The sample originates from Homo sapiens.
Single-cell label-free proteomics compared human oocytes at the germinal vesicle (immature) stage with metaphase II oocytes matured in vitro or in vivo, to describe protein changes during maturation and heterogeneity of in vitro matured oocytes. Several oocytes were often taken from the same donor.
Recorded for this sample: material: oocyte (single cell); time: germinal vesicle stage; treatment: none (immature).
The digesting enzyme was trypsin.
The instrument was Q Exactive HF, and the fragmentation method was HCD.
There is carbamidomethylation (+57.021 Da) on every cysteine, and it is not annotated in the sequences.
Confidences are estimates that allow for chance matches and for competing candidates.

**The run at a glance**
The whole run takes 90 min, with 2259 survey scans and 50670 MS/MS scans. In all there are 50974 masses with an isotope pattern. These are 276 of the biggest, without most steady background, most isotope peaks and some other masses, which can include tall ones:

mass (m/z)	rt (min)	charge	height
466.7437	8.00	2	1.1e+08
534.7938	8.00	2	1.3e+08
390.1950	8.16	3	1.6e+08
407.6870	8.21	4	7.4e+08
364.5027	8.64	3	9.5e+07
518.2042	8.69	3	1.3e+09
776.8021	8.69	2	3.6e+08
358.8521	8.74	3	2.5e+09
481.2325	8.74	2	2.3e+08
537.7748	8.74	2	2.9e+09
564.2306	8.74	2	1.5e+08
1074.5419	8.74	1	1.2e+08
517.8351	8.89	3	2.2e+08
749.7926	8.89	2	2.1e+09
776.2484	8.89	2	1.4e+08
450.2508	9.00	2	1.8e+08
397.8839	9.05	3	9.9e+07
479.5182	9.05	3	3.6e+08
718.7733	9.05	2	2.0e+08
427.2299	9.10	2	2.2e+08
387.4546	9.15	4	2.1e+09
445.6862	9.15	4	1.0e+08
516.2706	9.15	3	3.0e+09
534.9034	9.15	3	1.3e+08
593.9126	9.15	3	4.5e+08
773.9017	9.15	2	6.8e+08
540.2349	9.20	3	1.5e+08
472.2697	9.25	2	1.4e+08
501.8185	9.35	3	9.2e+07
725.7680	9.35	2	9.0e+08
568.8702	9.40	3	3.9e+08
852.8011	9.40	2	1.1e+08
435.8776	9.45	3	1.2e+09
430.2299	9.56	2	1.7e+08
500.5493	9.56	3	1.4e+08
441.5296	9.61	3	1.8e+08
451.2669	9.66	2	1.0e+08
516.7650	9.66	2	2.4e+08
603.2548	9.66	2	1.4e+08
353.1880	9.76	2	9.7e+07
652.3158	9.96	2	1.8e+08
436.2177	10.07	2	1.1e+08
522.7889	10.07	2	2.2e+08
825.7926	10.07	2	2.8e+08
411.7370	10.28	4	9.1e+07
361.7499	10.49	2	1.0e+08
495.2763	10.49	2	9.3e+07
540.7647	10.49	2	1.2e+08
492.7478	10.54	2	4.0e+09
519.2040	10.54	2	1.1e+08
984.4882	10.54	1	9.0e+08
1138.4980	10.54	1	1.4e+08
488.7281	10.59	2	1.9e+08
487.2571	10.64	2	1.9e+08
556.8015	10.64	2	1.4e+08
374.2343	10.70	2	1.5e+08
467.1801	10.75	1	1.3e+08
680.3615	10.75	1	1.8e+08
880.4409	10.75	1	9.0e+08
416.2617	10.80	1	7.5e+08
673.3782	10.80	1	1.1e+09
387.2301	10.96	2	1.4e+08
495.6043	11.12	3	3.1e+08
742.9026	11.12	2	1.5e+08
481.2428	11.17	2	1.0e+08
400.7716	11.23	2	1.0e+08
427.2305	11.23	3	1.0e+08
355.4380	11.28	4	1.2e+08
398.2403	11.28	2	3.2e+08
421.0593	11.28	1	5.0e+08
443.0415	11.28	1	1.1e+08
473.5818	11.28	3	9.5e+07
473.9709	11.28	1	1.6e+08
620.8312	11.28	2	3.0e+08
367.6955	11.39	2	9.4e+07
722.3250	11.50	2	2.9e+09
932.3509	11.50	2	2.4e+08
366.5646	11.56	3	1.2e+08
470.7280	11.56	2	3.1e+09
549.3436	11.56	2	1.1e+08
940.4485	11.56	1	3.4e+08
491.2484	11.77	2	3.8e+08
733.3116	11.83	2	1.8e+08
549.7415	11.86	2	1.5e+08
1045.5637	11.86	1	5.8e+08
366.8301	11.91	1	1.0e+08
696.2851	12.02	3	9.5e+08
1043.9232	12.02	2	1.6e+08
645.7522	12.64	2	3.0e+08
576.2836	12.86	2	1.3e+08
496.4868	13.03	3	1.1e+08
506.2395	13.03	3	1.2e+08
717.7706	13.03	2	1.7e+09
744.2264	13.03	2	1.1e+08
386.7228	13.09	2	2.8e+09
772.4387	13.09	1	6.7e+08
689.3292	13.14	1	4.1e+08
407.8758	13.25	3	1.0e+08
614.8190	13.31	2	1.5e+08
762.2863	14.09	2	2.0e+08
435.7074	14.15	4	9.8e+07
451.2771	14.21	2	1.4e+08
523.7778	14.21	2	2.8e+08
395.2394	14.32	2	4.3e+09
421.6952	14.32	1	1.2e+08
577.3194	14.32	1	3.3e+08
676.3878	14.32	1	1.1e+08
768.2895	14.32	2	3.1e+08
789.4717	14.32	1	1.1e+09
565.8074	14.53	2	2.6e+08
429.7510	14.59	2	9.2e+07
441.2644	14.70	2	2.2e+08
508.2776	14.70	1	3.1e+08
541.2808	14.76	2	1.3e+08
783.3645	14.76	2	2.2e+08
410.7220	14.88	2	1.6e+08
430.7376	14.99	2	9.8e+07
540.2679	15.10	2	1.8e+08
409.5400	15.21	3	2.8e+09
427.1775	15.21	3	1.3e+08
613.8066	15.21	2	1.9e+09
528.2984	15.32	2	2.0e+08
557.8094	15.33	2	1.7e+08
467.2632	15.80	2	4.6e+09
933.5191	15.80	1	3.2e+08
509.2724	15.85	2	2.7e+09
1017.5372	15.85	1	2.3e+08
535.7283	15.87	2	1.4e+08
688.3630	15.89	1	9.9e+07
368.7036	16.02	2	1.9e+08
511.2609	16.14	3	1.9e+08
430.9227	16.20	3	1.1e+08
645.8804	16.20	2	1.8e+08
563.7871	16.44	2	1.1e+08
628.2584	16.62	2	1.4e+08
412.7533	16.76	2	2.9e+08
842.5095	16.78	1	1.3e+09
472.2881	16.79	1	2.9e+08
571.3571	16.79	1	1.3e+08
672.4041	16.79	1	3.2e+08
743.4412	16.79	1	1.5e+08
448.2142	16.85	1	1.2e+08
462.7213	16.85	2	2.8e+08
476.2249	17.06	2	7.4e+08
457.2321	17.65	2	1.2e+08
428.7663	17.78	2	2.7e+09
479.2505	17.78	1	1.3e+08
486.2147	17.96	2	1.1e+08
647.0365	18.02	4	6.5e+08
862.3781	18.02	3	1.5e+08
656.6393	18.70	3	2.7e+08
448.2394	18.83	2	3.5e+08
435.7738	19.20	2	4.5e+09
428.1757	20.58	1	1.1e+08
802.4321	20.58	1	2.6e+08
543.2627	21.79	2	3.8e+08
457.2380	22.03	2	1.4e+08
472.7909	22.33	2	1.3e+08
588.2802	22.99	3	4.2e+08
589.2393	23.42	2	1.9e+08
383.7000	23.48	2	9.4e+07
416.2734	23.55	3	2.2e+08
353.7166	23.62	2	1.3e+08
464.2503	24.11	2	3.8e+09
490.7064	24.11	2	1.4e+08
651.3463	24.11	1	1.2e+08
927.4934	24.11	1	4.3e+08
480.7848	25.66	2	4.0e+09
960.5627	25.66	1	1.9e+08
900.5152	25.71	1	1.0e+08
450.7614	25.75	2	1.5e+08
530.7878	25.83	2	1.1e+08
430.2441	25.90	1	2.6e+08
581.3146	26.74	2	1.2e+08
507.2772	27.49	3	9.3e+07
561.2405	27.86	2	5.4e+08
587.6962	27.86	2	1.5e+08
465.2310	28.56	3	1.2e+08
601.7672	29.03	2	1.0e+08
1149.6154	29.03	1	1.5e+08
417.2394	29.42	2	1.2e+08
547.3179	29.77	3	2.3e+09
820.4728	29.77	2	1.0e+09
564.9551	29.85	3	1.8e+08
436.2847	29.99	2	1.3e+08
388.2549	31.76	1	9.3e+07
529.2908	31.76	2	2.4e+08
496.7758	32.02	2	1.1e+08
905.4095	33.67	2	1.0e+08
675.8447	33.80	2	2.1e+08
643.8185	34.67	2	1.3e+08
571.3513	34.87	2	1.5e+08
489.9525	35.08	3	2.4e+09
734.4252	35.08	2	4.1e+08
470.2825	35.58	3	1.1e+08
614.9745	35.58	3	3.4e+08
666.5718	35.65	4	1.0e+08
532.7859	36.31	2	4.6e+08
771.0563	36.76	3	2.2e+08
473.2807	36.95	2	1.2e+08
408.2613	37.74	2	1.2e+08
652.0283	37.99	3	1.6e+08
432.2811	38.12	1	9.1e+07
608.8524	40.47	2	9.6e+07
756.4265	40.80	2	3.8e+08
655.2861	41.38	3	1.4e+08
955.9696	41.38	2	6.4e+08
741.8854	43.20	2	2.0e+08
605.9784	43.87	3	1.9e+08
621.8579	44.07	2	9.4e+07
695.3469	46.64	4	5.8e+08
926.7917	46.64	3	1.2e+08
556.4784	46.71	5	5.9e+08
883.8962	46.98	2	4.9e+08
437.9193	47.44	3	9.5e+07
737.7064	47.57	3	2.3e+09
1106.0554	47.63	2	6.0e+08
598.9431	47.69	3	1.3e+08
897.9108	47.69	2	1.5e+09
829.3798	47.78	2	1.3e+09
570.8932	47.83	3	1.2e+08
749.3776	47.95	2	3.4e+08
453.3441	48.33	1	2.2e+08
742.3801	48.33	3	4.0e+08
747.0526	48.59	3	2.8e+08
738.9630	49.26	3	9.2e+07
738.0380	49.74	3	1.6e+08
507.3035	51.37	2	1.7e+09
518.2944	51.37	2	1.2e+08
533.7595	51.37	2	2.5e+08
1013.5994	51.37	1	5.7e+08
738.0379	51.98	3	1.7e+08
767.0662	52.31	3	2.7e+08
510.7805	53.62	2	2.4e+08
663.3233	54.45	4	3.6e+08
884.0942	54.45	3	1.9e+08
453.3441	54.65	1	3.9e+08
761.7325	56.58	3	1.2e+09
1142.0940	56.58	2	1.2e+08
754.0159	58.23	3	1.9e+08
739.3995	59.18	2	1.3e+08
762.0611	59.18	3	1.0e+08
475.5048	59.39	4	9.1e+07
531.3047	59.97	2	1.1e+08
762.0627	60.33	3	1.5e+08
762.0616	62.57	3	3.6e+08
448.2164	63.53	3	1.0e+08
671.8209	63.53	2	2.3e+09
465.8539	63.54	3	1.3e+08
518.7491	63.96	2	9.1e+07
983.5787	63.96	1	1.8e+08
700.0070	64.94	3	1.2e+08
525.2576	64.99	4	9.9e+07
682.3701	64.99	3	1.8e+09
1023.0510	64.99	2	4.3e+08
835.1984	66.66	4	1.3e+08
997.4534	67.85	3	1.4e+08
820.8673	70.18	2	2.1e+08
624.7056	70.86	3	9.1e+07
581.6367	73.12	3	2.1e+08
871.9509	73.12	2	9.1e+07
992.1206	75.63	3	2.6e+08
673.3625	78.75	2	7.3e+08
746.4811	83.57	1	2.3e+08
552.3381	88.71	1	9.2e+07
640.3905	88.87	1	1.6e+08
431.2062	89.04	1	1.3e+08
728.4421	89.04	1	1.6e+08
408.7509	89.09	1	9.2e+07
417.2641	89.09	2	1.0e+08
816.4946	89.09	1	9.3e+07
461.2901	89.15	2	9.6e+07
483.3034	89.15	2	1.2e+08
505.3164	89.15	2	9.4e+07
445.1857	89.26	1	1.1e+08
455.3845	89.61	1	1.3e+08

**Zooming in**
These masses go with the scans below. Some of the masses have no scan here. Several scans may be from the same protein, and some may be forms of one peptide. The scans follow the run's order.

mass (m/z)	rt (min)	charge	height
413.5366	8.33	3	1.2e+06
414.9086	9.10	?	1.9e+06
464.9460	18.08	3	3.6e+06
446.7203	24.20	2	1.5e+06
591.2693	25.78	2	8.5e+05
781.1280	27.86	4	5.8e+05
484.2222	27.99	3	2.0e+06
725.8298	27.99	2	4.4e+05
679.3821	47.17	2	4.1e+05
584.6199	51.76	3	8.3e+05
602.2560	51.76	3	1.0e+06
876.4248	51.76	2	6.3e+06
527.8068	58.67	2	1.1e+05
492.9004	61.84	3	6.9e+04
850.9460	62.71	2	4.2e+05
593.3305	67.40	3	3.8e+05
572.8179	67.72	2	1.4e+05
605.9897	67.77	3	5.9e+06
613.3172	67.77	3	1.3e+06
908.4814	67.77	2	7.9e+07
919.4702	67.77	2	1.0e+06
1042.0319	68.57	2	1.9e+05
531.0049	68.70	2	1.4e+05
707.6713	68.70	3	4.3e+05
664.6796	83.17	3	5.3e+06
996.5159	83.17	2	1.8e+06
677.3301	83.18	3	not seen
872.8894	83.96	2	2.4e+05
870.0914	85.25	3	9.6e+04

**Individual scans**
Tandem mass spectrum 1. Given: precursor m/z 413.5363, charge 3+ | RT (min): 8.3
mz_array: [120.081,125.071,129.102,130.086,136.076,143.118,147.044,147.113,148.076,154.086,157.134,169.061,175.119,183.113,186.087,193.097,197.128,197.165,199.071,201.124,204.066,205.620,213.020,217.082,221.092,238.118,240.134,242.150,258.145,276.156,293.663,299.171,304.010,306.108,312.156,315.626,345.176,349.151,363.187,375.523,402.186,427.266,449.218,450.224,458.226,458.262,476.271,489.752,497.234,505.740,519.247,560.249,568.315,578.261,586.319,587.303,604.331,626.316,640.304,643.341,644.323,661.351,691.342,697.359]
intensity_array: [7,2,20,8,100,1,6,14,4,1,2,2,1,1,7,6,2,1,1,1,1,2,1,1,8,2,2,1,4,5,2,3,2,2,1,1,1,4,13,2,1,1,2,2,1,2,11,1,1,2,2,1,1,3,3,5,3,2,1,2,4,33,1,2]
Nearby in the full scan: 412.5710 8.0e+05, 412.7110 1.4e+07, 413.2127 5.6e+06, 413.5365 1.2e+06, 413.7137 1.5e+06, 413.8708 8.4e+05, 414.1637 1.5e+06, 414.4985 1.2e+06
Peptide call: NPQAHIEGNMK
Certainty: 0.99
Next best: none close
From: GDP-mannose 4,6 dehydratase (GMDS, O60547)
Annotated peaks: y1 at 147.113 | y4 at 449.218 | y5 at 578.261 | y6 at 691.342 | y8++ at 450.224 | y10+++ at 375.523 | y1-H2O at 129.102 | y1-NH3 at 130.086 | y5-H2O at 560.249 | y9-NH3++ at 505.740
Apparently also in the isolation window: YGQLSEK, 2+, precursor 412.71. Ions: b2 at 221.092 | y2 at 276.156 | b3 at 349.151 | y3 at 363.187 | y4 at 476.271 | y5 at 604.331 | y6 at 661.351

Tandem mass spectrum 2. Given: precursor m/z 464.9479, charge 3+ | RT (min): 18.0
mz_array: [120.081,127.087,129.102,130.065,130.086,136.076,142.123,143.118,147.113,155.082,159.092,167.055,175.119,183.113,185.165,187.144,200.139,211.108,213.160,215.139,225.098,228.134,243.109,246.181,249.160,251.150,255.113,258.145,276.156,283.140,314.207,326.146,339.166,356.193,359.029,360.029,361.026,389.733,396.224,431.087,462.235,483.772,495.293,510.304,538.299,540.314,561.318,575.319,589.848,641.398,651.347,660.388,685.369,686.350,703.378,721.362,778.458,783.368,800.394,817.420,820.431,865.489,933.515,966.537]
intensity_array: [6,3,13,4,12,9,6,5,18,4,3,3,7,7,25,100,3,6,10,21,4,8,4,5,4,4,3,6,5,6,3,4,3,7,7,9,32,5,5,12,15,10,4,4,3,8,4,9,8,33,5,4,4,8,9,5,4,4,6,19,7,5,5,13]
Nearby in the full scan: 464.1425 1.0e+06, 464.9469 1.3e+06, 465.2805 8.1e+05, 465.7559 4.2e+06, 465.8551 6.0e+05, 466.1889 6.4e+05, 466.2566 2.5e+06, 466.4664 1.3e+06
Peptide call: TIVITSHPGQIVK
Certainty: 0.99
Next best: none close
From: DnaJ homolog subfamily A member 1 (DNAJA1, P31689)
Annotated peaks: y1 at 147.113 | y2 at 246.181 | y6 at 641.398 | y7 at 778.458 | y7++ at 389.733 | y8 at 865.489 | y9 at 966.537 | y9++ at 483.772 | y10++ at 540.314 | y11++ at 589.848 | b2 at 215.139 | b3 at 314.207 | y1-H2O at 129.102 | y1-NH3 at 130.086 | a2 at 187.144 | int PG-CO at 127.087 | int PG at 155.082 | int IV-CO at 185.165 | int IV at 213.160 | int SH at 225.098 | int PGQ at 283.140 | int TSH at 326.146 | int PGQI at 396.224 | int PGQIV at 495.293

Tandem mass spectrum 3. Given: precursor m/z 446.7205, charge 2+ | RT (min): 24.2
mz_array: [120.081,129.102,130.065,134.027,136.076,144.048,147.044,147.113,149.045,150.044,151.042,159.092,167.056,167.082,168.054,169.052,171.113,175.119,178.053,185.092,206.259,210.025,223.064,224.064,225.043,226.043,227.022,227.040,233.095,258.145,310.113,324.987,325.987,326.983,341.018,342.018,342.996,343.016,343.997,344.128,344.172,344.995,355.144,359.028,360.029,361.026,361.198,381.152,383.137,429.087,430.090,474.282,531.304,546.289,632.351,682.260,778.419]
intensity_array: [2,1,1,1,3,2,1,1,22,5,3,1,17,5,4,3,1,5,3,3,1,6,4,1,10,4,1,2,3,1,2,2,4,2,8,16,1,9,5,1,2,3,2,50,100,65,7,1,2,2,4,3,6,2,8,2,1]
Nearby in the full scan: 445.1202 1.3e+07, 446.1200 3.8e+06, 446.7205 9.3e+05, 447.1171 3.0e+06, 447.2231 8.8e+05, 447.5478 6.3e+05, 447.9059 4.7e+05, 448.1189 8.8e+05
Peptide call: EMTGIWR
Certainty: 0.90
Next best: none close
From: Chloride intracellular channel protein 4 (CLIC4, Q9Y696) (or a close relative)
Annotated peaks: y1 at 175.119 | y2 at 361.198 | y3 at 474.282 | y4 at 531.304 | y5 at 632.351 | y2-NH3 at 344.172 | b3-H2O at 344.128 | a2 at 233.095 | imm(W) at 159.092
Apparently also in the isolation window: DGHAWDIGDVQK, 3+, precursor 447.55. Ions: y1 at 147.113 | b3 at 310.113 | b4 at 381.152 | y5 at 546.289 | b6 at 682.260

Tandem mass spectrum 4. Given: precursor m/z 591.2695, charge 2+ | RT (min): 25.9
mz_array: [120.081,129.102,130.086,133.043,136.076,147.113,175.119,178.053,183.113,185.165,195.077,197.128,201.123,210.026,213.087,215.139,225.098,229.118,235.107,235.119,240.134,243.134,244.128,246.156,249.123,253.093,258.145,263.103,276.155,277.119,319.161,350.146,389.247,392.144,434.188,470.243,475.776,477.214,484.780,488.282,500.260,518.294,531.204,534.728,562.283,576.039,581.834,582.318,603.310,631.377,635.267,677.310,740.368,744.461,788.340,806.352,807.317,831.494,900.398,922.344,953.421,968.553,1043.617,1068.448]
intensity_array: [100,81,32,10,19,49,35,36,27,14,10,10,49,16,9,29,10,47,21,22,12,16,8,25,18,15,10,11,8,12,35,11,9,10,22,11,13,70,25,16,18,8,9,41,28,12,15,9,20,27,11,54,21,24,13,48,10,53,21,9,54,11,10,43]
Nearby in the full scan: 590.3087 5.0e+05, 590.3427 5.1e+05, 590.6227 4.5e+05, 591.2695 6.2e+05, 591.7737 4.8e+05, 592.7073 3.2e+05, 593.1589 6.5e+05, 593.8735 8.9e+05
Peptide call: LDFEDKDGDK
Certainty: 0.99
Next best: none close
From: Major vault protein (MVP, Q14764)
Annotated peaks: y1 at 147.113 | y3 at 319.161 | y4 at 434.188 | y5 at 562.283 | y6 at 677.310 | y7 at 806.352 | y8 at 953.421 | y8++ at 477.214 | y9 at 1068.448 | y9++ at 534.728 | b2 at 229.118 | y1-H2O at 129.102 | y1-NH3 at 130.086 | y2-H2O at 244.128 | y7-H2O at 788.340 | a2 at 201.123 | int DF-CO at 235.107 | int FE-CO at 249.123 | int DF at 263.103 | int FE at 277.119 | int DFE at 392.144 | imm(F) at 120.081

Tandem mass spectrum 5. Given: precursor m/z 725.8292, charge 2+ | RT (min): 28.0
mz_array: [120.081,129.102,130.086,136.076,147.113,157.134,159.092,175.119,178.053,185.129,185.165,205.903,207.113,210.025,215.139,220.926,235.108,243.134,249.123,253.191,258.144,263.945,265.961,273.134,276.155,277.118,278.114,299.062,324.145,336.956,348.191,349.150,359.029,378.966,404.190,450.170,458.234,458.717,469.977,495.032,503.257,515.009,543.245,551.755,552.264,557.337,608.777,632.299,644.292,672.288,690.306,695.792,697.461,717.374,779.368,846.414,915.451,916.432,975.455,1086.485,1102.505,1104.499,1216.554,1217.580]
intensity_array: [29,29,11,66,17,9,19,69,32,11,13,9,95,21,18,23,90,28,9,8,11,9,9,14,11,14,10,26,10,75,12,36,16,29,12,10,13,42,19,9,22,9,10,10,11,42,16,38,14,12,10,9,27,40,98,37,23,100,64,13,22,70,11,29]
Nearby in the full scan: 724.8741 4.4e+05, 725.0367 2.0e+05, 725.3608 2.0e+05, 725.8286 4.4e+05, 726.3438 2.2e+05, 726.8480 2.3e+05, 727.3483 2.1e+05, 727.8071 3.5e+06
Peptide call: AYNWHFEVNDR
Certainty: 0.99
Next best: none close
From: Major vault protein (MVP, Q14764)
Annotated peaks: y1 at 175.119 | y3 at 404.190 | y4 at 503.257 | y5 at 632.299 | y6 at 779.368 | y7 at 916.432 | y7++ at 458.717 | y8 at 1102.505 | y8++ at 551.755 | y9 at 1216.554 | y9++ at 608.777 | y10++ at 690.306 | b2 at 235.108 | b3 at 349.150 | b5 at 672.288 | y8-NH3++ at 543.245 | a2 at 207.113 | a5 at 644.292 | int FE-CO at 249.123 | int FE at 277.118 | int YN at 278.114 | int WH at 324.145 | imm(F) at 120.081 | imm(Y) at 136.076 | imm(W) at 159.092

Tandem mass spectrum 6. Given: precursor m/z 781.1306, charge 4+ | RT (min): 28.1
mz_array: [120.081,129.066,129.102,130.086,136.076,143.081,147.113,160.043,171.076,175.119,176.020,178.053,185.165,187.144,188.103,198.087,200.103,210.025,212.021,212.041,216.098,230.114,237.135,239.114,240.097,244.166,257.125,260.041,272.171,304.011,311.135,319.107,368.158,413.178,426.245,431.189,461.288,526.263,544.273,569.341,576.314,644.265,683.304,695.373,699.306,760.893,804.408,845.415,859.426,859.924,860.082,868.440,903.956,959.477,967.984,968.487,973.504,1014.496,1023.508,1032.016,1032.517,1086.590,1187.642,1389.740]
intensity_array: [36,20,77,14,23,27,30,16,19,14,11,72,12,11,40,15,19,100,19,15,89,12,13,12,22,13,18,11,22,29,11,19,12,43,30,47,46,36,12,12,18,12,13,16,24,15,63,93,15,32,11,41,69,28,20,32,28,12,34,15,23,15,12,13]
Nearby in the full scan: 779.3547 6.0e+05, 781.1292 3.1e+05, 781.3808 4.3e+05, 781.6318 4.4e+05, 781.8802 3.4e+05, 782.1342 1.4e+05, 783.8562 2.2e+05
Peptide call: NTNTINN(deam)GTQQQAQSMTTTIKPGDDWKK
Certainty: 0.75
Next best: NTNTINNGTQQQAQSMTTTIKPGDDWKK at M+1 0.10; NTNTIN(deam)NGTQQQAQSMTTTIKPGDDWKK 0.10
From: Probable ATP-dependent RNA helicase DDX6 (DDX6, P26196)
Annotated peaks, taking the likeliest candidate: y1 at 147.113 | y3 at 461.288 | y4 at 576.314 | y7 at 845.415 | y8 at 973.504 | y9 at 1086.590 | y10 at 1187.642 | y12 at 1389.740 | y12++ at 695.373 | y13++ at 760.893 | y14++ at 804.408 | y15++ at 868.440 | y16++ at 903.956 | y17++ at 967.984 | y18++ at 1032.016 | y23+++ at 860.082 | b2 at 216.098 | b4 at 431.189 | b5 at 544.273 | y1-H2O at 129.102 | y1-NH3 at 130.086 | y15-H2O++ at 859.426 | y15-NH3++ at 859.924 | y17-NH3++ at 959.477 | y18-NH3++ at 1023.508 | b2-H2O at 198.087 | b4-H2O at 413.178 | b5-H2O at 526.263 | a2 at 188.103 | int QA at 200.103 | int TQ at 230.114 | int QQ at 257.125 | int PGDDWK at 699.306 | y17++ iso1 at 968.487 | y18++ iso1 at 1032.517

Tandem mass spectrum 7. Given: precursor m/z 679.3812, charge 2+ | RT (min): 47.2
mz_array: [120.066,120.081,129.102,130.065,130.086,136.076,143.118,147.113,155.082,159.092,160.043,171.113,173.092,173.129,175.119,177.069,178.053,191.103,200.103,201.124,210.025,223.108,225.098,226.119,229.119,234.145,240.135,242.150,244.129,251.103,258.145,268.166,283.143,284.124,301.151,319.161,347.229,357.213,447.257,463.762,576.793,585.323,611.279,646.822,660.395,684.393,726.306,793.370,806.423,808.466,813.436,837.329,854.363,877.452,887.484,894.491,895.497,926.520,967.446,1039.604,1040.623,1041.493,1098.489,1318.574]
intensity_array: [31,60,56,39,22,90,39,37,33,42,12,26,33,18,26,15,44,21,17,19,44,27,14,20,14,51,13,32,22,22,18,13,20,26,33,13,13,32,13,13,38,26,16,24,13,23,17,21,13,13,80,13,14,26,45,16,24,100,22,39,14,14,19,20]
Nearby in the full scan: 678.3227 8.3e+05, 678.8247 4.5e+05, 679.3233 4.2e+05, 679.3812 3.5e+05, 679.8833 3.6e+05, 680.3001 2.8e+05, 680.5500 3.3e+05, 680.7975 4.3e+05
Peptide call: KEVEVVEIIQAT
Certainty: 0.99
Next best: none close
From: Major vault protein (MVP, Q14764)
Annotated peaks: y1 at 120.066 | y2 at 191.103 | y3 at 319.161 | b2 at 258.145 | b3 at 357.213 | b5 at 585.323 | b6 at 684.393 | b7 at 813.436 | b8 at 926.520 | b8++ at 463.762 | b9 at 1039.604 | y2-H2O at 173.092 | y3-H2O at 301.151 | b2-H2O at 240.135

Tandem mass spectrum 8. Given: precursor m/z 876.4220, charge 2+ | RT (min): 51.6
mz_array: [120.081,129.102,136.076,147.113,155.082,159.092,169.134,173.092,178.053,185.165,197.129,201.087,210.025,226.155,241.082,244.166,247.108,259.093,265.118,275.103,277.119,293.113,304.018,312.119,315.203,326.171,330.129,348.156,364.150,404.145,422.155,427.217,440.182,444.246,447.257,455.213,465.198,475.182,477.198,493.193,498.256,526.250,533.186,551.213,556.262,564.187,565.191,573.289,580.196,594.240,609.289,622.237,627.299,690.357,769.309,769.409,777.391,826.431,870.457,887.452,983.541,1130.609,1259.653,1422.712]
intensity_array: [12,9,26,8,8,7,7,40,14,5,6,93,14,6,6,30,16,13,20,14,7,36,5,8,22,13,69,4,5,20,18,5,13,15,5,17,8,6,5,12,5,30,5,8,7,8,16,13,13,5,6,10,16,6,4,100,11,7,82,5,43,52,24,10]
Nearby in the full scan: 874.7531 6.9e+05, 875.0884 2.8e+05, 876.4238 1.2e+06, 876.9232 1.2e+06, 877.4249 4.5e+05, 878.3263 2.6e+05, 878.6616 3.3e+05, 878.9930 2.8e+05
Peptide call: AEEYEFLTPVEEAPK
Certainty: 0.99
Next best: none close
From: Rho GDP-dissociation inhibitor 1 (ARHGDIA, P52565)
Annotated peaks: y1 at 147.113 | y2 at 244.166 | y3 at 315.203 | y4 at 444.246 | y5 at 573.289 | y7 at 769.409 | y8 at 870.457 | y9 at 983.541 | y10 at 1130.609 | y11 at 1259.653 | y12 at 1422.712 | b2 at 201.087 | b3 at 330.129 | b4 at 493.193 | b5 at 622.237 | b6 at 769.309 | y1-H2O at 129.102 | y2-H2O at 226.155 | y4-NH3 at 427.217 | y5-NH3 at 556.262 | b3-H2O at 312.119 | b4-H2O at 475.182 | a2 at 173.092 | a4 at 465.198 | a5 at 594.240 | int PV-CO at 169.134 | int PV at 197.129 | int EE-H2O at 241.082 | int EE at 259.093 | int EY-CO at 265.118 | int EY-H2O at 275.103 | int EF at 277.119 | int EY at 293.113 | int PVE at 326.171 | int EEY-H2O at 404.145 | int EEY at 422.155 | int YEF at 440.182 | int PVEE at 455.213 | int PVEEA at 526.250 | imm(F) at 120.081 | imm(Y) at 136.076

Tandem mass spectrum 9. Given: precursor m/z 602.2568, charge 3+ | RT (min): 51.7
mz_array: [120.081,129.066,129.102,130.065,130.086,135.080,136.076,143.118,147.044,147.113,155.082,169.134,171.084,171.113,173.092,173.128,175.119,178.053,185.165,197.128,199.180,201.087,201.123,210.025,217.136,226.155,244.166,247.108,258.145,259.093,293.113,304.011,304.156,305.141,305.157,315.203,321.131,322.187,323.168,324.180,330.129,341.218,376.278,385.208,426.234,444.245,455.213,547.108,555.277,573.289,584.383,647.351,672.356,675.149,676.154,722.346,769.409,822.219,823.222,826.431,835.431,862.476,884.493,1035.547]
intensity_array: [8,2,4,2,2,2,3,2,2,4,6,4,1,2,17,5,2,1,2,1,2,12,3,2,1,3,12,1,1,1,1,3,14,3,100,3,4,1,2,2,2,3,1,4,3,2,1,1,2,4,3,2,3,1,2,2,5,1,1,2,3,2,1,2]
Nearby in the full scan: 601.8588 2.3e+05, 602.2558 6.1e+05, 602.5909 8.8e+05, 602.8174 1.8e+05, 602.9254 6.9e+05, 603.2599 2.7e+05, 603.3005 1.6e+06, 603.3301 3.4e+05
Compared with scan 8, the neutral mass is about 52.92 Da heavier. Shared peaks include that scan's b2, y1, y2, y3, y4, y5 and y7. Moved by the same mass: that scan's b5 to 675.149, b6 to 822.219.
Peptide call: AEEYEFLTPVEEAPK and an iron(III) ion in place of three protons (+52.911 Da), position not fixed by the fragments
Certainty: 0.90
Next best: none close
From: Rho GDP-dissociation inhibitor 1 (ARHGDIA, P52565)
Annotated peaks: y1 at 147.113 | y2 at 244.166 | y3 at 315.203 | y4 at 444.245 | y5 at 573.289 | y6 at 672.356 | y7 at 769.409 | y7++ at 385.208 | b2 at 201.087 | b5 at 675.149 | b6 at 822.219 | y1-H2O at 129.102 | y1-NH3 at 130.086 | y2-H2O at 226.155 | y4-H2O at 426.234 | y5-H2O at 555.277 | a2 at 173.092 | int EEA at 330.129 | int PVEE at 455.213 | imm(F) at 120.081 | imm(Y) at 136.076 | b6 iso1 at 823.222

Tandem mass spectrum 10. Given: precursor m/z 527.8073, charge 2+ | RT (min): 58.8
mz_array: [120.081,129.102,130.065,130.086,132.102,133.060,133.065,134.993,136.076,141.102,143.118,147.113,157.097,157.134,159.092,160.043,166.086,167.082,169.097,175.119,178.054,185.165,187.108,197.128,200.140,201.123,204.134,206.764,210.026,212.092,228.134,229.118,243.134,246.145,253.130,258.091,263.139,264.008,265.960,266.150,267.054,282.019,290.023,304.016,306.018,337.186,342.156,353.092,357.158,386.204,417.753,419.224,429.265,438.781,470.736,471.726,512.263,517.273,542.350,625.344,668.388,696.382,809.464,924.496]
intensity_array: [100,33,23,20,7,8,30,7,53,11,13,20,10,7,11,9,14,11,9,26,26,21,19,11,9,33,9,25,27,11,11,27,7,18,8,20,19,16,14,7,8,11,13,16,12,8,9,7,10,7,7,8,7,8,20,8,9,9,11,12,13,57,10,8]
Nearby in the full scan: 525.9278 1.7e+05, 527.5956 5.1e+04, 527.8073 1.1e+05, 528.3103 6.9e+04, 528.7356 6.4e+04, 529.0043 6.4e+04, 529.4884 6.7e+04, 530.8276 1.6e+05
Peptide call: FGHLGLAINL
Certainty: 0.99
Next best: none close
From: Probable ATP-dependent RNA helicase DDX6 (DDX6, P26196)
Annotated peaks: y1 at 132.102 | y2 at 246.145 | b3 at 342.156 | b5 at 512.263 | b6 at 625.344 | b7 at 696.382 | b8 at 809.464 | y2-H2O at 228.134 | y2-NH3 at 229.118 | a7 at 668.388 | imm(F) at 120.081

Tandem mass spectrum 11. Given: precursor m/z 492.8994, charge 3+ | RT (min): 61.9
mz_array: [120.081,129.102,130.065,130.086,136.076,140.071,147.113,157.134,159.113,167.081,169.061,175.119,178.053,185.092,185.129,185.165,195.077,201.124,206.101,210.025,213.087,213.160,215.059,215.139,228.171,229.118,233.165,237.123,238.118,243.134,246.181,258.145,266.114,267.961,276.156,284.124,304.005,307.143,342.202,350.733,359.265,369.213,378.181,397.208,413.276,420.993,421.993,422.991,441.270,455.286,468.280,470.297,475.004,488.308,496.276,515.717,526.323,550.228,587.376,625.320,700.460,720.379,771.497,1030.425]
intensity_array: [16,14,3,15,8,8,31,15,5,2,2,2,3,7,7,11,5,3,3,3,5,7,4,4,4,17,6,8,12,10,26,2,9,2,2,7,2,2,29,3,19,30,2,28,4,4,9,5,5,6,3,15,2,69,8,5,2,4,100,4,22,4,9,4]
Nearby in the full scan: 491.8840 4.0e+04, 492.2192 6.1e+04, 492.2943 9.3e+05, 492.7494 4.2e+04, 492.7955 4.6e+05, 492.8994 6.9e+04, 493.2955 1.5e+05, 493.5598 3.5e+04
Peptide call: LFSVPDFVGDACK with a sodium ion in place of a proton (+21.982 Da); the site is not settled
Certainty: 0.40
Next best: none close
From: Major vault protein (MVP, Q14764), if the peptide is right
Annotated peaks: y1 at 147.113 | y2 at 307.143 | y3 at 378.181 | y9 at 1030.425 | y9++ at 515.717 | y1-H2O at 129.102 | y1-NH3 at 130.086 | a2 at 233.165 | imm(F) at 120.081

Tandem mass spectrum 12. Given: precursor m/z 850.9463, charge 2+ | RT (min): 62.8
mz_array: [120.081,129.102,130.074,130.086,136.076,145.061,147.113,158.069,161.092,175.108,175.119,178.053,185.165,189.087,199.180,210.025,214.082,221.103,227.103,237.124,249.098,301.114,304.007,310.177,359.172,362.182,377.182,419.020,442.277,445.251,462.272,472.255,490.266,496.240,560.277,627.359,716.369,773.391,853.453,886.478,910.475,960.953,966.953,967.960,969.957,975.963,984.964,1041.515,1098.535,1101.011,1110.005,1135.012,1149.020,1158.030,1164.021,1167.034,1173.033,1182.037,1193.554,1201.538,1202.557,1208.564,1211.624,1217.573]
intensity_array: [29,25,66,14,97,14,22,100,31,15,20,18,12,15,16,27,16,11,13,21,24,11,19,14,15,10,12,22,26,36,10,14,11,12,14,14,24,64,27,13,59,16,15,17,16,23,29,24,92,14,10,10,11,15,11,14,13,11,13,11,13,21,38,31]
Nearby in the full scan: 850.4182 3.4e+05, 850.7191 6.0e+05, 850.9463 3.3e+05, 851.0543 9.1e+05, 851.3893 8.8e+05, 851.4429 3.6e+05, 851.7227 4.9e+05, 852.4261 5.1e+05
Peptide call: TAFGLLGMGPEGQPLGR
Certainty: 0.99
Next best: none close
From: Major vault protein (MVP, Q14764)
Annotated peaks: y1 at 175.119 | y4 at 442.277 | y6 at 627.359 | y8 at 853.453 | y9 at 910.475 | y10 at 1041.515 | y11 at 1098.535 | y12 at 1211.624 | b4 at 377.182 | b5 at 490.266 | b4-H2O at 359.172 | b5-H2O at 472.255 | a5 at 462.272 | imm(F) at 120.081

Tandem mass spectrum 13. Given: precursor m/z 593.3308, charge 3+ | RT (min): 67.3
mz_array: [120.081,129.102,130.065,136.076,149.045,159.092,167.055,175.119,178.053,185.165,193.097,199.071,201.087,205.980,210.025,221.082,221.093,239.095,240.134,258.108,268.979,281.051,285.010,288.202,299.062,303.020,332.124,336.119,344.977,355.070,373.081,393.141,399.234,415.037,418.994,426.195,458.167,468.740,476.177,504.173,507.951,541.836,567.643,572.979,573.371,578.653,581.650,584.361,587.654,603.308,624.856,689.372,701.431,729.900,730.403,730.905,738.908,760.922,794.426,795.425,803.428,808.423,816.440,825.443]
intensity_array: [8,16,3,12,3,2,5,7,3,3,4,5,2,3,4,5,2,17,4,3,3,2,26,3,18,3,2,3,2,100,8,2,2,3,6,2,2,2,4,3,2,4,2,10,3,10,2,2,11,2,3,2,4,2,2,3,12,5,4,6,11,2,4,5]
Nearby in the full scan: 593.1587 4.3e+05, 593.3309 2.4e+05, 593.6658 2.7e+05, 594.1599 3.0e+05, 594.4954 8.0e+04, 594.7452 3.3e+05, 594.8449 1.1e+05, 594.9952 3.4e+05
Peptide call: KEVEVVEIIQATIIR with a calcium ion in place of two protons (+37.947 Da) (unlocalised)
Certainty: 0.40
Next best: none close
From: Major vault protein (MVP, Q14764), if the peptide is right
Annotated peaks: y1 at 175.119 | y2 at 288.202 | y5 at 573.371 | y6 at 701.431 | y13++ at 760.922 | y14++ at 825.443 | b7++ at 426.195 | b10++ at 603.308 | y14-H2O++ at 816.440 | b2-H2O at 240.134 | precursor-NH3+++ at 587.654

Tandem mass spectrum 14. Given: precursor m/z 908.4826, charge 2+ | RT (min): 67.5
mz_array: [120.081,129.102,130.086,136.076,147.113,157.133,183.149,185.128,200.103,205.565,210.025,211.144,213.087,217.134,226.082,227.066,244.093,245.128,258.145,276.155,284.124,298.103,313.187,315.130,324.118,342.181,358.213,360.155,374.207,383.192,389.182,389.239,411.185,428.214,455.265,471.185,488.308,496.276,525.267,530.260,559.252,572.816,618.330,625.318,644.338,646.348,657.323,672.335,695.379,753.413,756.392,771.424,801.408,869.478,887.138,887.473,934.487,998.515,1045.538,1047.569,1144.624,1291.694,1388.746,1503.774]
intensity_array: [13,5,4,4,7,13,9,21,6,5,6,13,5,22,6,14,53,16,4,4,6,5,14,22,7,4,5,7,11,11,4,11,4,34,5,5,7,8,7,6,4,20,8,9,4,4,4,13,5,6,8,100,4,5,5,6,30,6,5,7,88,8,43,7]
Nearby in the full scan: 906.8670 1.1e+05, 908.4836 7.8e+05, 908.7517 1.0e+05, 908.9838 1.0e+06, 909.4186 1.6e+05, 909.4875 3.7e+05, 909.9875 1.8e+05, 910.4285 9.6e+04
Peptide call: LAQDPFPLYPGEVLEK
Certainty: 0.99
Next best: none close
From: Major vault protein (MVP, Q14764)
Annotated peaks: y1 at 147.113 | y2 at 276.155 | y3 at 389.239 | y4 at 488.308 | y7 at 771.424 | y8 at 934.487 | y9 at 1047.569 | y10 at 1144.624 | y10++ at 572.816 | y11 at 1291.694 | y11++ at 646.348 | y12 at 1388.746 | y13 at 1503.774 | b2 at 185.128 | b3 at 313.187 | b4 at 428.214 | b5 at 525.267 | b6 at 672.335 | b9 at 1045.538 | y1-H2O at 129.102 | y1-NH3 at 130.086 | y2-H2O at 258.145 | y7-H2O at 753.413 | b4-NH3 at 411.185 | a2 at 157.133 | a6 at 644.338 | int PL-CO at 183.149 | int AQ at 200.103 | int PL at 211.144 | int DP at 213.087 | int PF-CO at 217.134 | int QD at 244.093 | int PF at 245.128 | int PGE at 284.124 | int AQD at 315.130 | int PFP at 342.181 | int FPL at 358.213 | int DPF at 360.155 | int PLY at 374.207 | int PGEV at 383.192 | int PFPL at 455.265 | int PGEVL at 496.276 | int PFPLY at 618.330 | int PGEVLE at 625.318 | int PLYPGE at 657.323 | imm(F) at 120.081 | imm(Y) at 136.076

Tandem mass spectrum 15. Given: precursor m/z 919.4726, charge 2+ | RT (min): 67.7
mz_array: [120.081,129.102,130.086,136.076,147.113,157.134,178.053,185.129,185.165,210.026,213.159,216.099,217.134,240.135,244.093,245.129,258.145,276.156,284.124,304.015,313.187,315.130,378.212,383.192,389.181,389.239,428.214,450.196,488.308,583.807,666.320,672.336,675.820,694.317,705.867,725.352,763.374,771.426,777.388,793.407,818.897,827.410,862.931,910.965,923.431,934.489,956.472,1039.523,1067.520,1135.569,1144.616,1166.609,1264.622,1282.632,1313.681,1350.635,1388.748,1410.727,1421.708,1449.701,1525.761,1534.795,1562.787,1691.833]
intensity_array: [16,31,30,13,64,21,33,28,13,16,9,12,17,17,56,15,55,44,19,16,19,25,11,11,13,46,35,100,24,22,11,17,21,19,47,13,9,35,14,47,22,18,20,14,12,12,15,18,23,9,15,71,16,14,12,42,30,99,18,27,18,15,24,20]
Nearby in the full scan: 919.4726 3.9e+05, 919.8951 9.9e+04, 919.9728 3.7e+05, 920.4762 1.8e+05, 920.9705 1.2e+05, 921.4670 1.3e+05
Against scan 14, the neutral mass is about 21.98 Da heavier. The peaks in common include that scan's b2, b3, b4, b6, y1, y2, y3 and y4. Moved by the same mass, divided by the ion's charge: scan 14's y7 to 793.407, y8 to 956.472, y10 to 1166.609, y10++ to 583.807, y11 to 1313.681.
Peptide call: LAQDPFPLYPGEVLEK + a sodium ion in place of a proton (+21.982 Da) (site open)
Certainty: 0.90
Next best: none close
From: Major vault protein (MVP, Q14764)
Annotated peaks: y1 at 147.113 | y2 at 276.156 | y3 at 389.239 | y4 at 488.308 | y7 at 793.407 | y8 at 956.472 | y10 at 1166.609 | y10++ at 583.807 | y11 at 1313.681 | y12 at 1410.727 | y12++ at 705.867 | y13 at 1525.761 | y14++ at 827.410 | y15++ at 862.931 | b2 at 185.129 | b3 at 313.187 | b4 at 428.214 | b6 at 672.336 | b12 at 1350.635 | b13 at 1449.701 | b14 at 1562.787 | b15 at 1691.833 | y1-H2O at 129.102 | y1-NH3 at 130.086 | y2-H2O at 258.145 | y14-NH3++ at 818.897 | a2 at 157.134 | a13 at 1421.708 | a14 at 1534.795 | precursor-NH3++ at 910.965 | int VL-CO at 185.165 | int VL at 213.159 | int QD-CO at 216.099 | int PF-CO at 217.134 | int QD at 244.093 | int PF at 245.129 | int AQD at 315.130 | imm(F) at 120.081 | imm(Y) at 136.076

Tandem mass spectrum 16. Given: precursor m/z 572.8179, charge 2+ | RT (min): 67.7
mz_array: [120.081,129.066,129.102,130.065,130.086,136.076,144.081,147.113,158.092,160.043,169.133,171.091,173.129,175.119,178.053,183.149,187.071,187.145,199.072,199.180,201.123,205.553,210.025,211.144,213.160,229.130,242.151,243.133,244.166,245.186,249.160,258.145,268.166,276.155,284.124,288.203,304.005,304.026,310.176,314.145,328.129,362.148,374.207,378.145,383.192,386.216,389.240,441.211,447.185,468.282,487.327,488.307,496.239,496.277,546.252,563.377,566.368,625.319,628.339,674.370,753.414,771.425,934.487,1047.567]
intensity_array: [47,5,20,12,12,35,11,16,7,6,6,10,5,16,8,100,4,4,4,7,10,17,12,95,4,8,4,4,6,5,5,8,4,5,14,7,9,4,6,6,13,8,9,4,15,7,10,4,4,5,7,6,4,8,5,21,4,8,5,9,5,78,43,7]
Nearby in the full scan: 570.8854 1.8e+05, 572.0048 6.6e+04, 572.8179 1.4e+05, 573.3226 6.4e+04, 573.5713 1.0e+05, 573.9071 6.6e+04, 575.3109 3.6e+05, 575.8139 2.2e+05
Compared with scan 14, the neutral mass is about 671.33 Da lighter. Shared peaks include scan 14's y1, y2, y3, y4, y7, y8 and y9. Shifted by that mass: that scan's b9 to 374.207 (b3 here).
Peptide call: PLYPGEVLEK
Certainty: 0.99
Next best: none close
From: Major vault protein (MVP, Q14764)
Annotated peaks: y1 at 147.113 | y2 at 276.155 | y3 at 389.240 | y4 at 488.307 | y6 at 674.370 | y7 at 771.425 | y7++ at 386.216 | y8 at 934.487 | y9 at 1047.567 | b2 at 211.144 | b3 at 374.207 | y1-H2O at 129.102 | y1-NH3 at 130.086 | y2-H2O at 258.145 | y7-H2O at 753.414 | a2 at 183.149 | int GE at 187.071 | int VL at 213.160 | int LE at 243.133 | int PGE at 284.124 | int PGEV at 383.192 | int YPGE at 447.185 | int PGEVL at 496.277 | int PGEVLE at 625.319 | imm(Y) at 136.076

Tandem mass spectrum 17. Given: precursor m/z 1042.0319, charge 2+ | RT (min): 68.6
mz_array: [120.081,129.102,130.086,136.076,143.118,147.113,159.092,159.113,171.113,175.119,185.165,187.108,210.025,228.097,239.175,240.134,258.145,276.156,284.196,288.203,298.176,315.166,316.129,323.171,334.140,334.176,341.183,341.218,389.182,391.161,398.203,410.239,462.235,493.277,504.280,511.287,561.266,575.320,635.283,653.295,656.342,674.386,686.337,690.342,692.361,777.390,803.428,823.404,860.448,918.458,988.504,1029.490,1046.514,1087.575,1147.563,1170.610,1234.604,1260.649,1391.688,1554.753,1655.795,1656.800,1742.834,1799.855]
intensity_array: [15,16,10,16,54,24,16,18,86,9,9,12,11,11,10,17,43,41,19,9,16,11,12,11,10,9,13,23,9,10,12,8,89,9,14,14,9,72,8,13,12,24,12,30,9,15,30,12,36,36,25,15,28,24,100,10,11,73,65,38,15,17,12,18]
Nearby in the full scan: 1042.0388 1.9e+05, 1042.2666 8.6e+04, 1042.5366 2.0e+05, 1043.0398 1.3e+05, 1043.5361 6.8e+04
Peptide call: AVIGSTYMLTQDEVLWEK
Certainty: 0.99
Next best: none close
From: Major vault protein (MVP, Q14764)
Annotated peaks: y1 at 147.113 | y2 at 276.156 | y3 at 462.235 | y4 at 575.320 | y5 at 674.386 | y6 at 803.428 | y7 at 918.458 | y8 at 1046.514 | y9 at 1147.563 | y10 at 1260.649 | y11 at 1391.688 | y12 at 1554.753 | y13 at 1655.795 | y14 at 1742.834 | y15 at 1799.855 | b2 at 171.113 | b3 at 284.196 | b4 at 341.218 | b7 at 692.361 | b8 at 823.404 | y1-H2O at 129.102 | y1-NH3 at 130.086 | y2-H2O at 258.145 | y8-NH3 at 1029.490 | b5-H2O at 410.239 | b6-H2O at 511.287 | a2 at 143.118 | int WE at 316.129 | imm(Y) at 136.076 | imm(W) at 159.092 | y13 iso1 at 1656.800
Apparently also in the isolation window: SVFDGDDLM(ox)VQGLGESELR, 2+, precursor 1041.99. Ions: y1 at 175.119 | b2 at 187.108 | y2 at 288.203 | b3 at 334.176 | y4 at 504.280 | y6 at 690.342 | y8 at 860.448 | y9 at 988.504 | y10 at 1087.575 | y11 at 1234.604

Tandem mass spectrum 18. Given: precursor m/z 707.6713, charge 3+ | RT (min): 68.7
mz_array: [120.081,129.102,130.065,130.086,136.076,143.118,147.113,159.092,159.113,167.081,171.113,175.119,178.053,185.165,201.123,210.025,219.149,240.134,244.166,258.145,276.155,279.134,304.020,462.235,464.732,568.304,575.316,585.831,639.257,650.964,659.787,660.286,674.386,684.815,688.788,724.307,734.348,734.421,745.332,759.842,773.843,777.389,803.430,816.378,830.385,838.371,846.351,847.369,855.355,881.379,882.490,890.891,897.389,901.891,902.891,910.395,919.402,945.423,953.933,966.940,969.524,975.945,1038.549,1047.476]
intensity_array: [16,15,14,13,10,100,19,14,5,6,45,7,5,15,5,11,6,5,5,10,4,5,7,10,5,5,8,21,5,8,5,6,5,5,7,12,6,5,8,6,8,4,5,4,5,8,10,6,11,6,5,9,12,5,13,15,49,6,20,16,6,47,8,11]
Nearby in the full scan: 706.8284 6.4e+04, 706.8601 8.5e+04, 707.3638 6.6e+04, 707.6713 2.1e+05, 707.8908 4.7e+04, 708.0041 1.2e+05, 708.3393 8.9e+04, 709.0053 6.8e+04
Relative to scan 17, this peptide measures about 37.94 Da heavier. The peaks in common include scan 17's b2, y1, y2, y3, y4, y5 and y6.
Peptide call: AVIGSTYMLTQDEVLWEK + a potassium ion in place of a proton (+37.956 Da) (site open)
Certainty: 0.90
Next best: none close
From: Major vault protein (MVP, Q14764)
Annotated peaks: y1 at 147.113 | y2 at 276.155 | y3 at 462.235 | y4 at 575.316 | y5 at 674.386 | y6 at 803.430 | y13++ at 847.369 | y14++ at 890.891 | y15++ at 919.402 | y16++ at 975.945 | y16+++ at 650.964 | b2 at 171.113 | y1-H2O at 129.102 | y1-NH3 at 130.086 | y2-H2O at 258.145 | y13-H2O++ at 838.371 | y15-H2O++ at 910.395 | y16-H2O++ at 966.940 | a2 at 143.118 | imm(Y) at 136.076 | imm(W) at 159.092

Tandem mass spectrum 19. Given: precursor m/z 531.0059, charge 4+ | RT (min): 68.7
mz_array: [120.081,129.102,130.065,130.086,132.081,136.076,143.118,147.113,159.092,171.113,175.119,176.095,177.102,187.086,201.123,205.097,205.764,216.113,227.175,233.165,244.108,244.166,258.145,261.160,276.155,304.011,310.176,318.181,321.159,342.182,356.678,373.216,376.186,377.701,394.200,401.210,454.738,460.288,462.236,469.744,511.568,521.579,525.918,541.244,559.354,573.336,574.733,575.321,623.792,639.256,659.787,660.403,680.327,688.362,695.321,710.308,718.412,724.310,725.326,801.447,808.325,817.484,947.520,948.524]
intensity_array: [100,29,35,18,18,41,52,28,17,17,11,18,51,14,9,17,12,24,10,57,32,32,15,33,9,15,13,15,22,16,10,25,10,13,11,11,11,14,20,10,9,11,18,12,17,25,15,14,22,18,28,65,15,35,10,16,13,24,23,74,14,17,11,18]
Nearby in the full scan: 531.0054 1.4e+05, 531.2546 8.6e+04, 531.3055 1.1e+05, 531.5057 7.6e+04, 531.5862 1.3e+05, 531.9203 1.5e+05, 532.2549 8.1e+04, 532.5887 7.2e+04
Peptide call: AVIGSTYMLTQDEVLWEK and a potassium ion in place of a proton (+37.956 Da), position not fixed by the fragments
Certainty: 0.40
Next best: none close
From: Major vault protein (MVP, Q14764), if the peptide is right
Annotated peaks: y1 at 147.113 | y2 at 276.155 | y3 at 462.236 | y4 at 575.321 | b2 at 171.113 | y1-H2O at 129.102 | y1-NH3 at 130.086 | y2-H2O at 258.145 | a2 at 143.118 | imm(Y) at 136.076 | imm(W) at 159.092

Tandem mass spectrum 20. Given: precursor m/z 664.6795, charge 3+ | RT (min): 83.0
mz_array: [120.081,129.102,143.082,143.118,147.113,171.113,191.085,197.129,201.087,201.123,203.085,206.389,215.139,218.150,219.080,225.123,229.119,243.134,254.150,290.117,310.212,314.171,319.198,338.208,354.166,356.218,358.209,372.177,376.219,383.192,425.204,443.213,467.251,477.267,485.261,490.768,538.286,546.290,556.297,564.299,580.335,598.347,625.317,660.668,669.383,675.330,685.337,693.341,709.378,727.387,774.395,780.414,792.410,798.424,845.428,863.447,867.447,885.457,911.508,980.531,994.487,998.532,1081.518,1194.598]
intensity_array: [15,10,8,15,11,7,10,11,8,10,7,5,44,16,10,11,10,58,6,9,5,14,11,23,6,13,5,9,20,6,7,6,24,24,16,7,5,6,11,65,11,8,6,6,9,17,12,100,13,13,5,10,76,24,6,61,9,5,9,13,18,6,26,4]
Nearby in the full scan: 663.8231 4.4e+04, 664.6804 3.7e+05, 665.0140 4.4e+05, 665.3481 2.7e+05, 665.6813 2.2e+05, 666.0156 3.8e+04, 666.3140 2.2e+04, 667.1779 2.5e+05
Peptide call: ELLELEALSMAVESTGTAK
Certainty: 0.99
Next best: none close
From: Major vault protein (MVP, Q14764)
Annotated peaks: y1 at 147.113 | y2 at 218.150 | y3 at 319.198 | y4 at 376.219 | y5 at 477.267 | y6 at 564.299 | y7 at 693.341 | y8 at 792.410 | y9 at 863.447 | y10 at 994.487 | y11 at 1081.518 | y12 at 1194.598 | b2 at 243.134 | b3 at 356.218 | b4 at 485.261 | b5 at 598.347 | b6 at 727.387 | b7 at 798.424 | b8 at 911.508 | b9 at 998.532 | y1-H2O at 129.102 | y2-NH3 at 201.123 | y4-H2O at 358.209 | y6-H2O at 546.290 | y7-H2O at 675.330 | y8-H2O at 774.395 | y9-H2O at 845.428 | b2-H2O at 225.123 | b3-H2O at 338.208 | b4-H2O at 467.251 | b5-H2O at 580.335 | b6-H2O at 709.378 | b7-H2O at 780.414 | b9-H2O at 980.531 | a2 at 215.139 | int AV-CO at 143.118 | int AV at 171.113 | int SM-CO at 191.085 | int EA at 201.087 | int MA at 203.085 | int SM at 219.080 | int VE at 229.119 | int SMA at 290.117 | int LEA at 314.171 | int ELE-H2O at 354.166 | int ELE at 372.177 | int ELEA at 443.213

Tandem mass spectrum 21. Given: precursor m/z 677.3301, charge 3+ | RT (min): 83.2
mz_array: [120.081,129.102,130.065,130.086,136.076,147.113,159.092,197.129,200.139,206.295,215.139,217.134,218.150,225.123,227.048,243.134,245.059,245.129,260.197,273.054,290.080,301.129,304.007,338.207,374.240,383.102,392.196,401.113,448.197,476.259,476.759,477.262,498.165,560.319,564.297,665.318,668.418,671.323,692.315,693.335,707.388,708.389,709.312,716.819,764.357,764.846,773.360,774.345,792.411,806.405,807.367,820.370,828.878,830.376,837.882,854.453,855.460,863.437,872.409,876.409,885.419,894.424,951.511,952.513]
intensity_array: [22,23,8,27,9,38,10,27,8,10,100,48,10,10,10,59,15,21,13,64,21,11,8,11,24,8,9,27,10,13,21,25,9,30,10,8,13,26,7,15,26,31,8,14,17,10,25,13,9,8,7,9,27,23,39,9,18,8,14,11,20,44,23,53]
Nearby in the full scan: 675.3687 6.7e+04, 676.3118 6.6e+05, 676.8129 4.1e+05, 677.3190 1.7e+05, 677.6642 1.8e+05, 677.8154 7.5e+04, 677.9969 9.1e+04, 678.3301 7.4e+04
Relative to scan 20, the neutral mass is about 37.95 Da heavier. The peaks in common include that scan's b2, y1, y2, y5, y6, y7, y8 and y9.
Peptide call: ELLELEALSMAVESTGTAK and a potassium ion in place of a proton (+37.956 Da), position not fixed by the fragments
Certainty: 0.90
Next best: none close
From: Major vault protein (MVP, Q14764)
Annotated peaks: y1 at 147.113 | y2 at 218.150 | y5 at 477.262 | y6 at 564.297 | y7 at 693.335 | y8 at 792.411 | y9 at 863.437 | y14++ at 716.819 | y15++ at 773.360 | y16++ at 837.882 | y17++ at 894.424 | b2 at 243.134 | y1-H2O at 129.102 | y1-NH3 at 130.086 | y2-H2O at 200.139 | y15-H2O++ at 764.357 | y15-NH3++ at 764.846 | y16-H2O++ at 828.878 | y17-H2O++ at 885.419 | b2-H2O at 225.123 | b3-H2O at 338.207 | a2 at 215.139 | precursor-H2O+++ at 671.323

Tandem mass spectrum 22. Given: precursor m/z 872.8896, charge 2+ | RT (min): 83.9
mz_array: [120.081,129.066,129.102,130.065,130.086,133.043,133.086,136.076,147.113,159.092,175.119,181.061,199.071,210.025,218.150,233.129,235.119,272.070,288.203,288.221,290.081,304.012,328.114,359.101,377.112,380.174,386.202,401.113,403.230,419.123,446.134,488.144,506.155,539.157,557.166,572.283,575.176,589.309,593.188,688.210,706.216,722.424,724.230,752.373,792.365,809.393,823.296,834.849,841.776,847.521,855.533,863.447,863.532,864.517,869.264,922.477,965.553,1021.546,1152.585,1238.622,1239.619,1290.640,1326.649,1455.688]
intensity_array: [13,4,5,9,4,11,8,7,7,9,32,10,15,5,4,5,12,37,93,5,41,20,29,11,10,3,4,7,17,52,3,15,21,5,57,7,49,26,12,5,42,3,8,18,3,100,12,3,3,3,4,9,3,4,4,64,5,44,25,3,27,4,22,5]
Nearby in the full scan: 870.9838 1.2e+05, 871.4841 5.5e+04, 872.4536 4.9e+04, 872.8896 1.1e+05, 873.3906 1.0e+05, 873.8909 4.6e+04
Peptide call: (ac)-SCESSMVLGYWDIR
Certainty: 0.99
Next best: none close
From: Glutathione S-transferase Mu 3 (GSTM3, P21266)
Annotated peaks: y1 at 175.119 | y2 at 288.203 | y3 at 403.230 | y4 at 589.309 | y5 at 752.373 | y6 at 809.393 | y7 at 922.477 | y8 at 1021.546 | y9 at 1152.585 | y10 at 1239.619 | y11 at 1326.649 | y12 at 1455.688 | b2 at 290.081 | b3 at 419.123 | b4 at 506.155 | b5 at 593.188 | b6 at 724.230 | b7 at 823.296 | y3-NH3 at 386.202 | y4-NH3 at 572.283 | y6-NH3 at 792.365 | b2-H2O at 272.070 | b3-H2O at 401.113 | b4-H2O at 488.144 | b5-H2O at 575.176 | b6-H2O at 706.216 | int CES-H2O at 359.101 | int CES at 377.112 | imm(C(cam)) at 133.043 | imm(Y) at 136.076 | imm(W) at 159.092

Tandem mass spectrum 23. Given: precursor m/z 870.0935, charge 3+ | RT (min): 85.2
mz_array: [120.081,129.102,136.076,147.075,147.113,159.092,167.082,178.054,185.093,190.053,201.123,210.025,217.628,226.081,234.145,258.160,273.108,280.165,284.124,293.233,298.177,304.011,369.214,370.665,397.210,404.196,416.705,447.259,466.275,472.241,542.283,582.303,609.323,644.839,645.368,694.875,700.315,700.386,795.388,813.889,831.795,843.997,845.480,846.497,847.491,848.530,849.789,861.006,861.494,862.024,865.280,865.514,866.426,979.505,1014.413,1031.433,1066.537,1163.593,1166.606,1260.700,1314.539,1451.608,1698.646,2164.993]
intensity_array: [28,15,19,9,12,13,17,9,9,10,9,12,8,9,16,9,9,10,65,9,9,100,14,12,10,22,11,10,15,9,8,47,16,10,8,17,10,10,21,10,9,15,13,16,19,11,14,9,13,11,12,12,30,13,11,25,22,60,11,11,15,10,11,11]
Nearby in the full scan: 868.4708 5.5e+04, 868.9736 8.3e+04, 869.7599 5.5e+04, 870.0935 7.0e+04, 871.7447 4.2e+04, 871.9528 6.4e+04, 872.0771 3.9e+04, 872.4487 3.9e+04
Peptide call: unassigned

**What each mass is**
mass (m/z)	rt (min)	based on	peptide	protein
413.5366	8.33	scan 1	NPQAHIEGNMK	GMDS
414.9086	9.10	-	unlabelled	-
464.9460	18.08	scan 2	TIVITSHPGQIVK	DNAJA1
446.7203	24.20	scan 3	EMTGIWR	CLIC4 (or a close relative)
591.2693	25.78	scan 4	LDFEDKDGDK	MVP
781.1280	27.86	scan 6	NTNTINN(deam)GTQQQAQSMTTTIKPGDDWKK (modification uncertain)	DDX6
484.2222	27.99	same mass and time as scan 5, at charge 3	AYNWHFEVNDR	MVP
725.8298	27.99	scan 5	AYNWHFEVNDR	MVP
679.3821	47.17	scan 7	KEVEVVEIIQAT	MVP
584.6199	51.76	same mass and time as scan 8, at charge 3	AEEYEFLTPVEEAPK	ARHGDIA
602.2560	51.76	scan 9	AEEYEFLTPVEEAPK + an iron(III) ion in place of three protons (+52.911 Da) (site open)	ARHGDIA
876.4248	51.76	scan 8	AEEYEFLTPVEEAPK	ARHGDIA
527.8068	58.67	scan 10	FGHLGLAINL	DDX6
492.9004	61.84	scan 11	LFSVPDFVGDACK and a sodium ion in place of a proton (+21.982 Da), position not fixed by the fragments (only a guess)	MVP, if the peptide is right
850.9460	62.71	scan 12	TAFGLLGMGPEGQPLGR	MVP
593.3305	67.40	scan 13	KEVEVVEIIQATIIR, carrying a calcium ion in place of two protons (+37.947 Da) at an undetermined site (only a guess)	MVP, if the peptide is right
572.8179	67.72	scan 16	PLYPGEVLEK	MVP
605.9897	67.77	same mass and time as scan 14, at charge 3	LAQDPFPLYPGEVLEK	MVP
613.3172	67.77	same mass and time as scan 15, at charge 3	LAQDPFPLYPGEVLEK and a sodium ion in place of a proton (+21.982 Da), position not fixed by the fragments	MVP
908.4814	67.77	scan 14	LAQDPFPLYPGEVLEK	MVP
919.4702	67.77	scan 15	LAQDPFPLYPGEVLEK with a sodium ion in place of a proton (+21.982 Da); the site is not settled	MVP
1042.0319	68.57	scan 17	AVIGSTYMLTQDEVLWEK	MVP
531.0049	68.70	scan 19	AVIGSTYMLTQDEVLWEK with a potassium ion in place of a proton (+37.956 Da) (unlocalised) (only a guess)	MVP, if the peptide is right
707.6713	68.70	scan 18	AVIGSTYMLTQDEVLWEK with a potassium ion in place of a proton (+37.956 Da); the site is not settled	MVP
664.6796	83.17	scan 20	ELLELEALSMAVESTGTAK	MVP
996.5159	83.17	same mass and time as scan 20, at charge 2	ELLELEALSMAVESTGTAK	MVP
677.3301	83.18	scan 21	ELLELEALSMAVESTGTAK with a potassium ion in place of a proton (+37.956 Da) (unlocalised)	MVP
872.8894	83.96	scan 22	(ac)-SCESSMVLGYWDIR	GSTM3
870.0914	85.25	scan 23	unlabelled	-

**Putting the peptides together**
- Scans 4, 5, 7, 12, 14, 15, 16, 17, 18, 20 and 21: 8 peptides of Major vault protein (MVP, Q14764). These scans cover residues 92-107, 127-136, 155-166, 400-417, 542-552, 705-723 and 844-860 of its 893 residues. Scans 11, 13 and 19 may belong here too.
- Scans 6 and 10: 2 peptides of Probable ATP-dependent RNA helicase DDX6 (DDX6, P26196). These scans cover residues 47-74 and 428-437 of its 483 residues.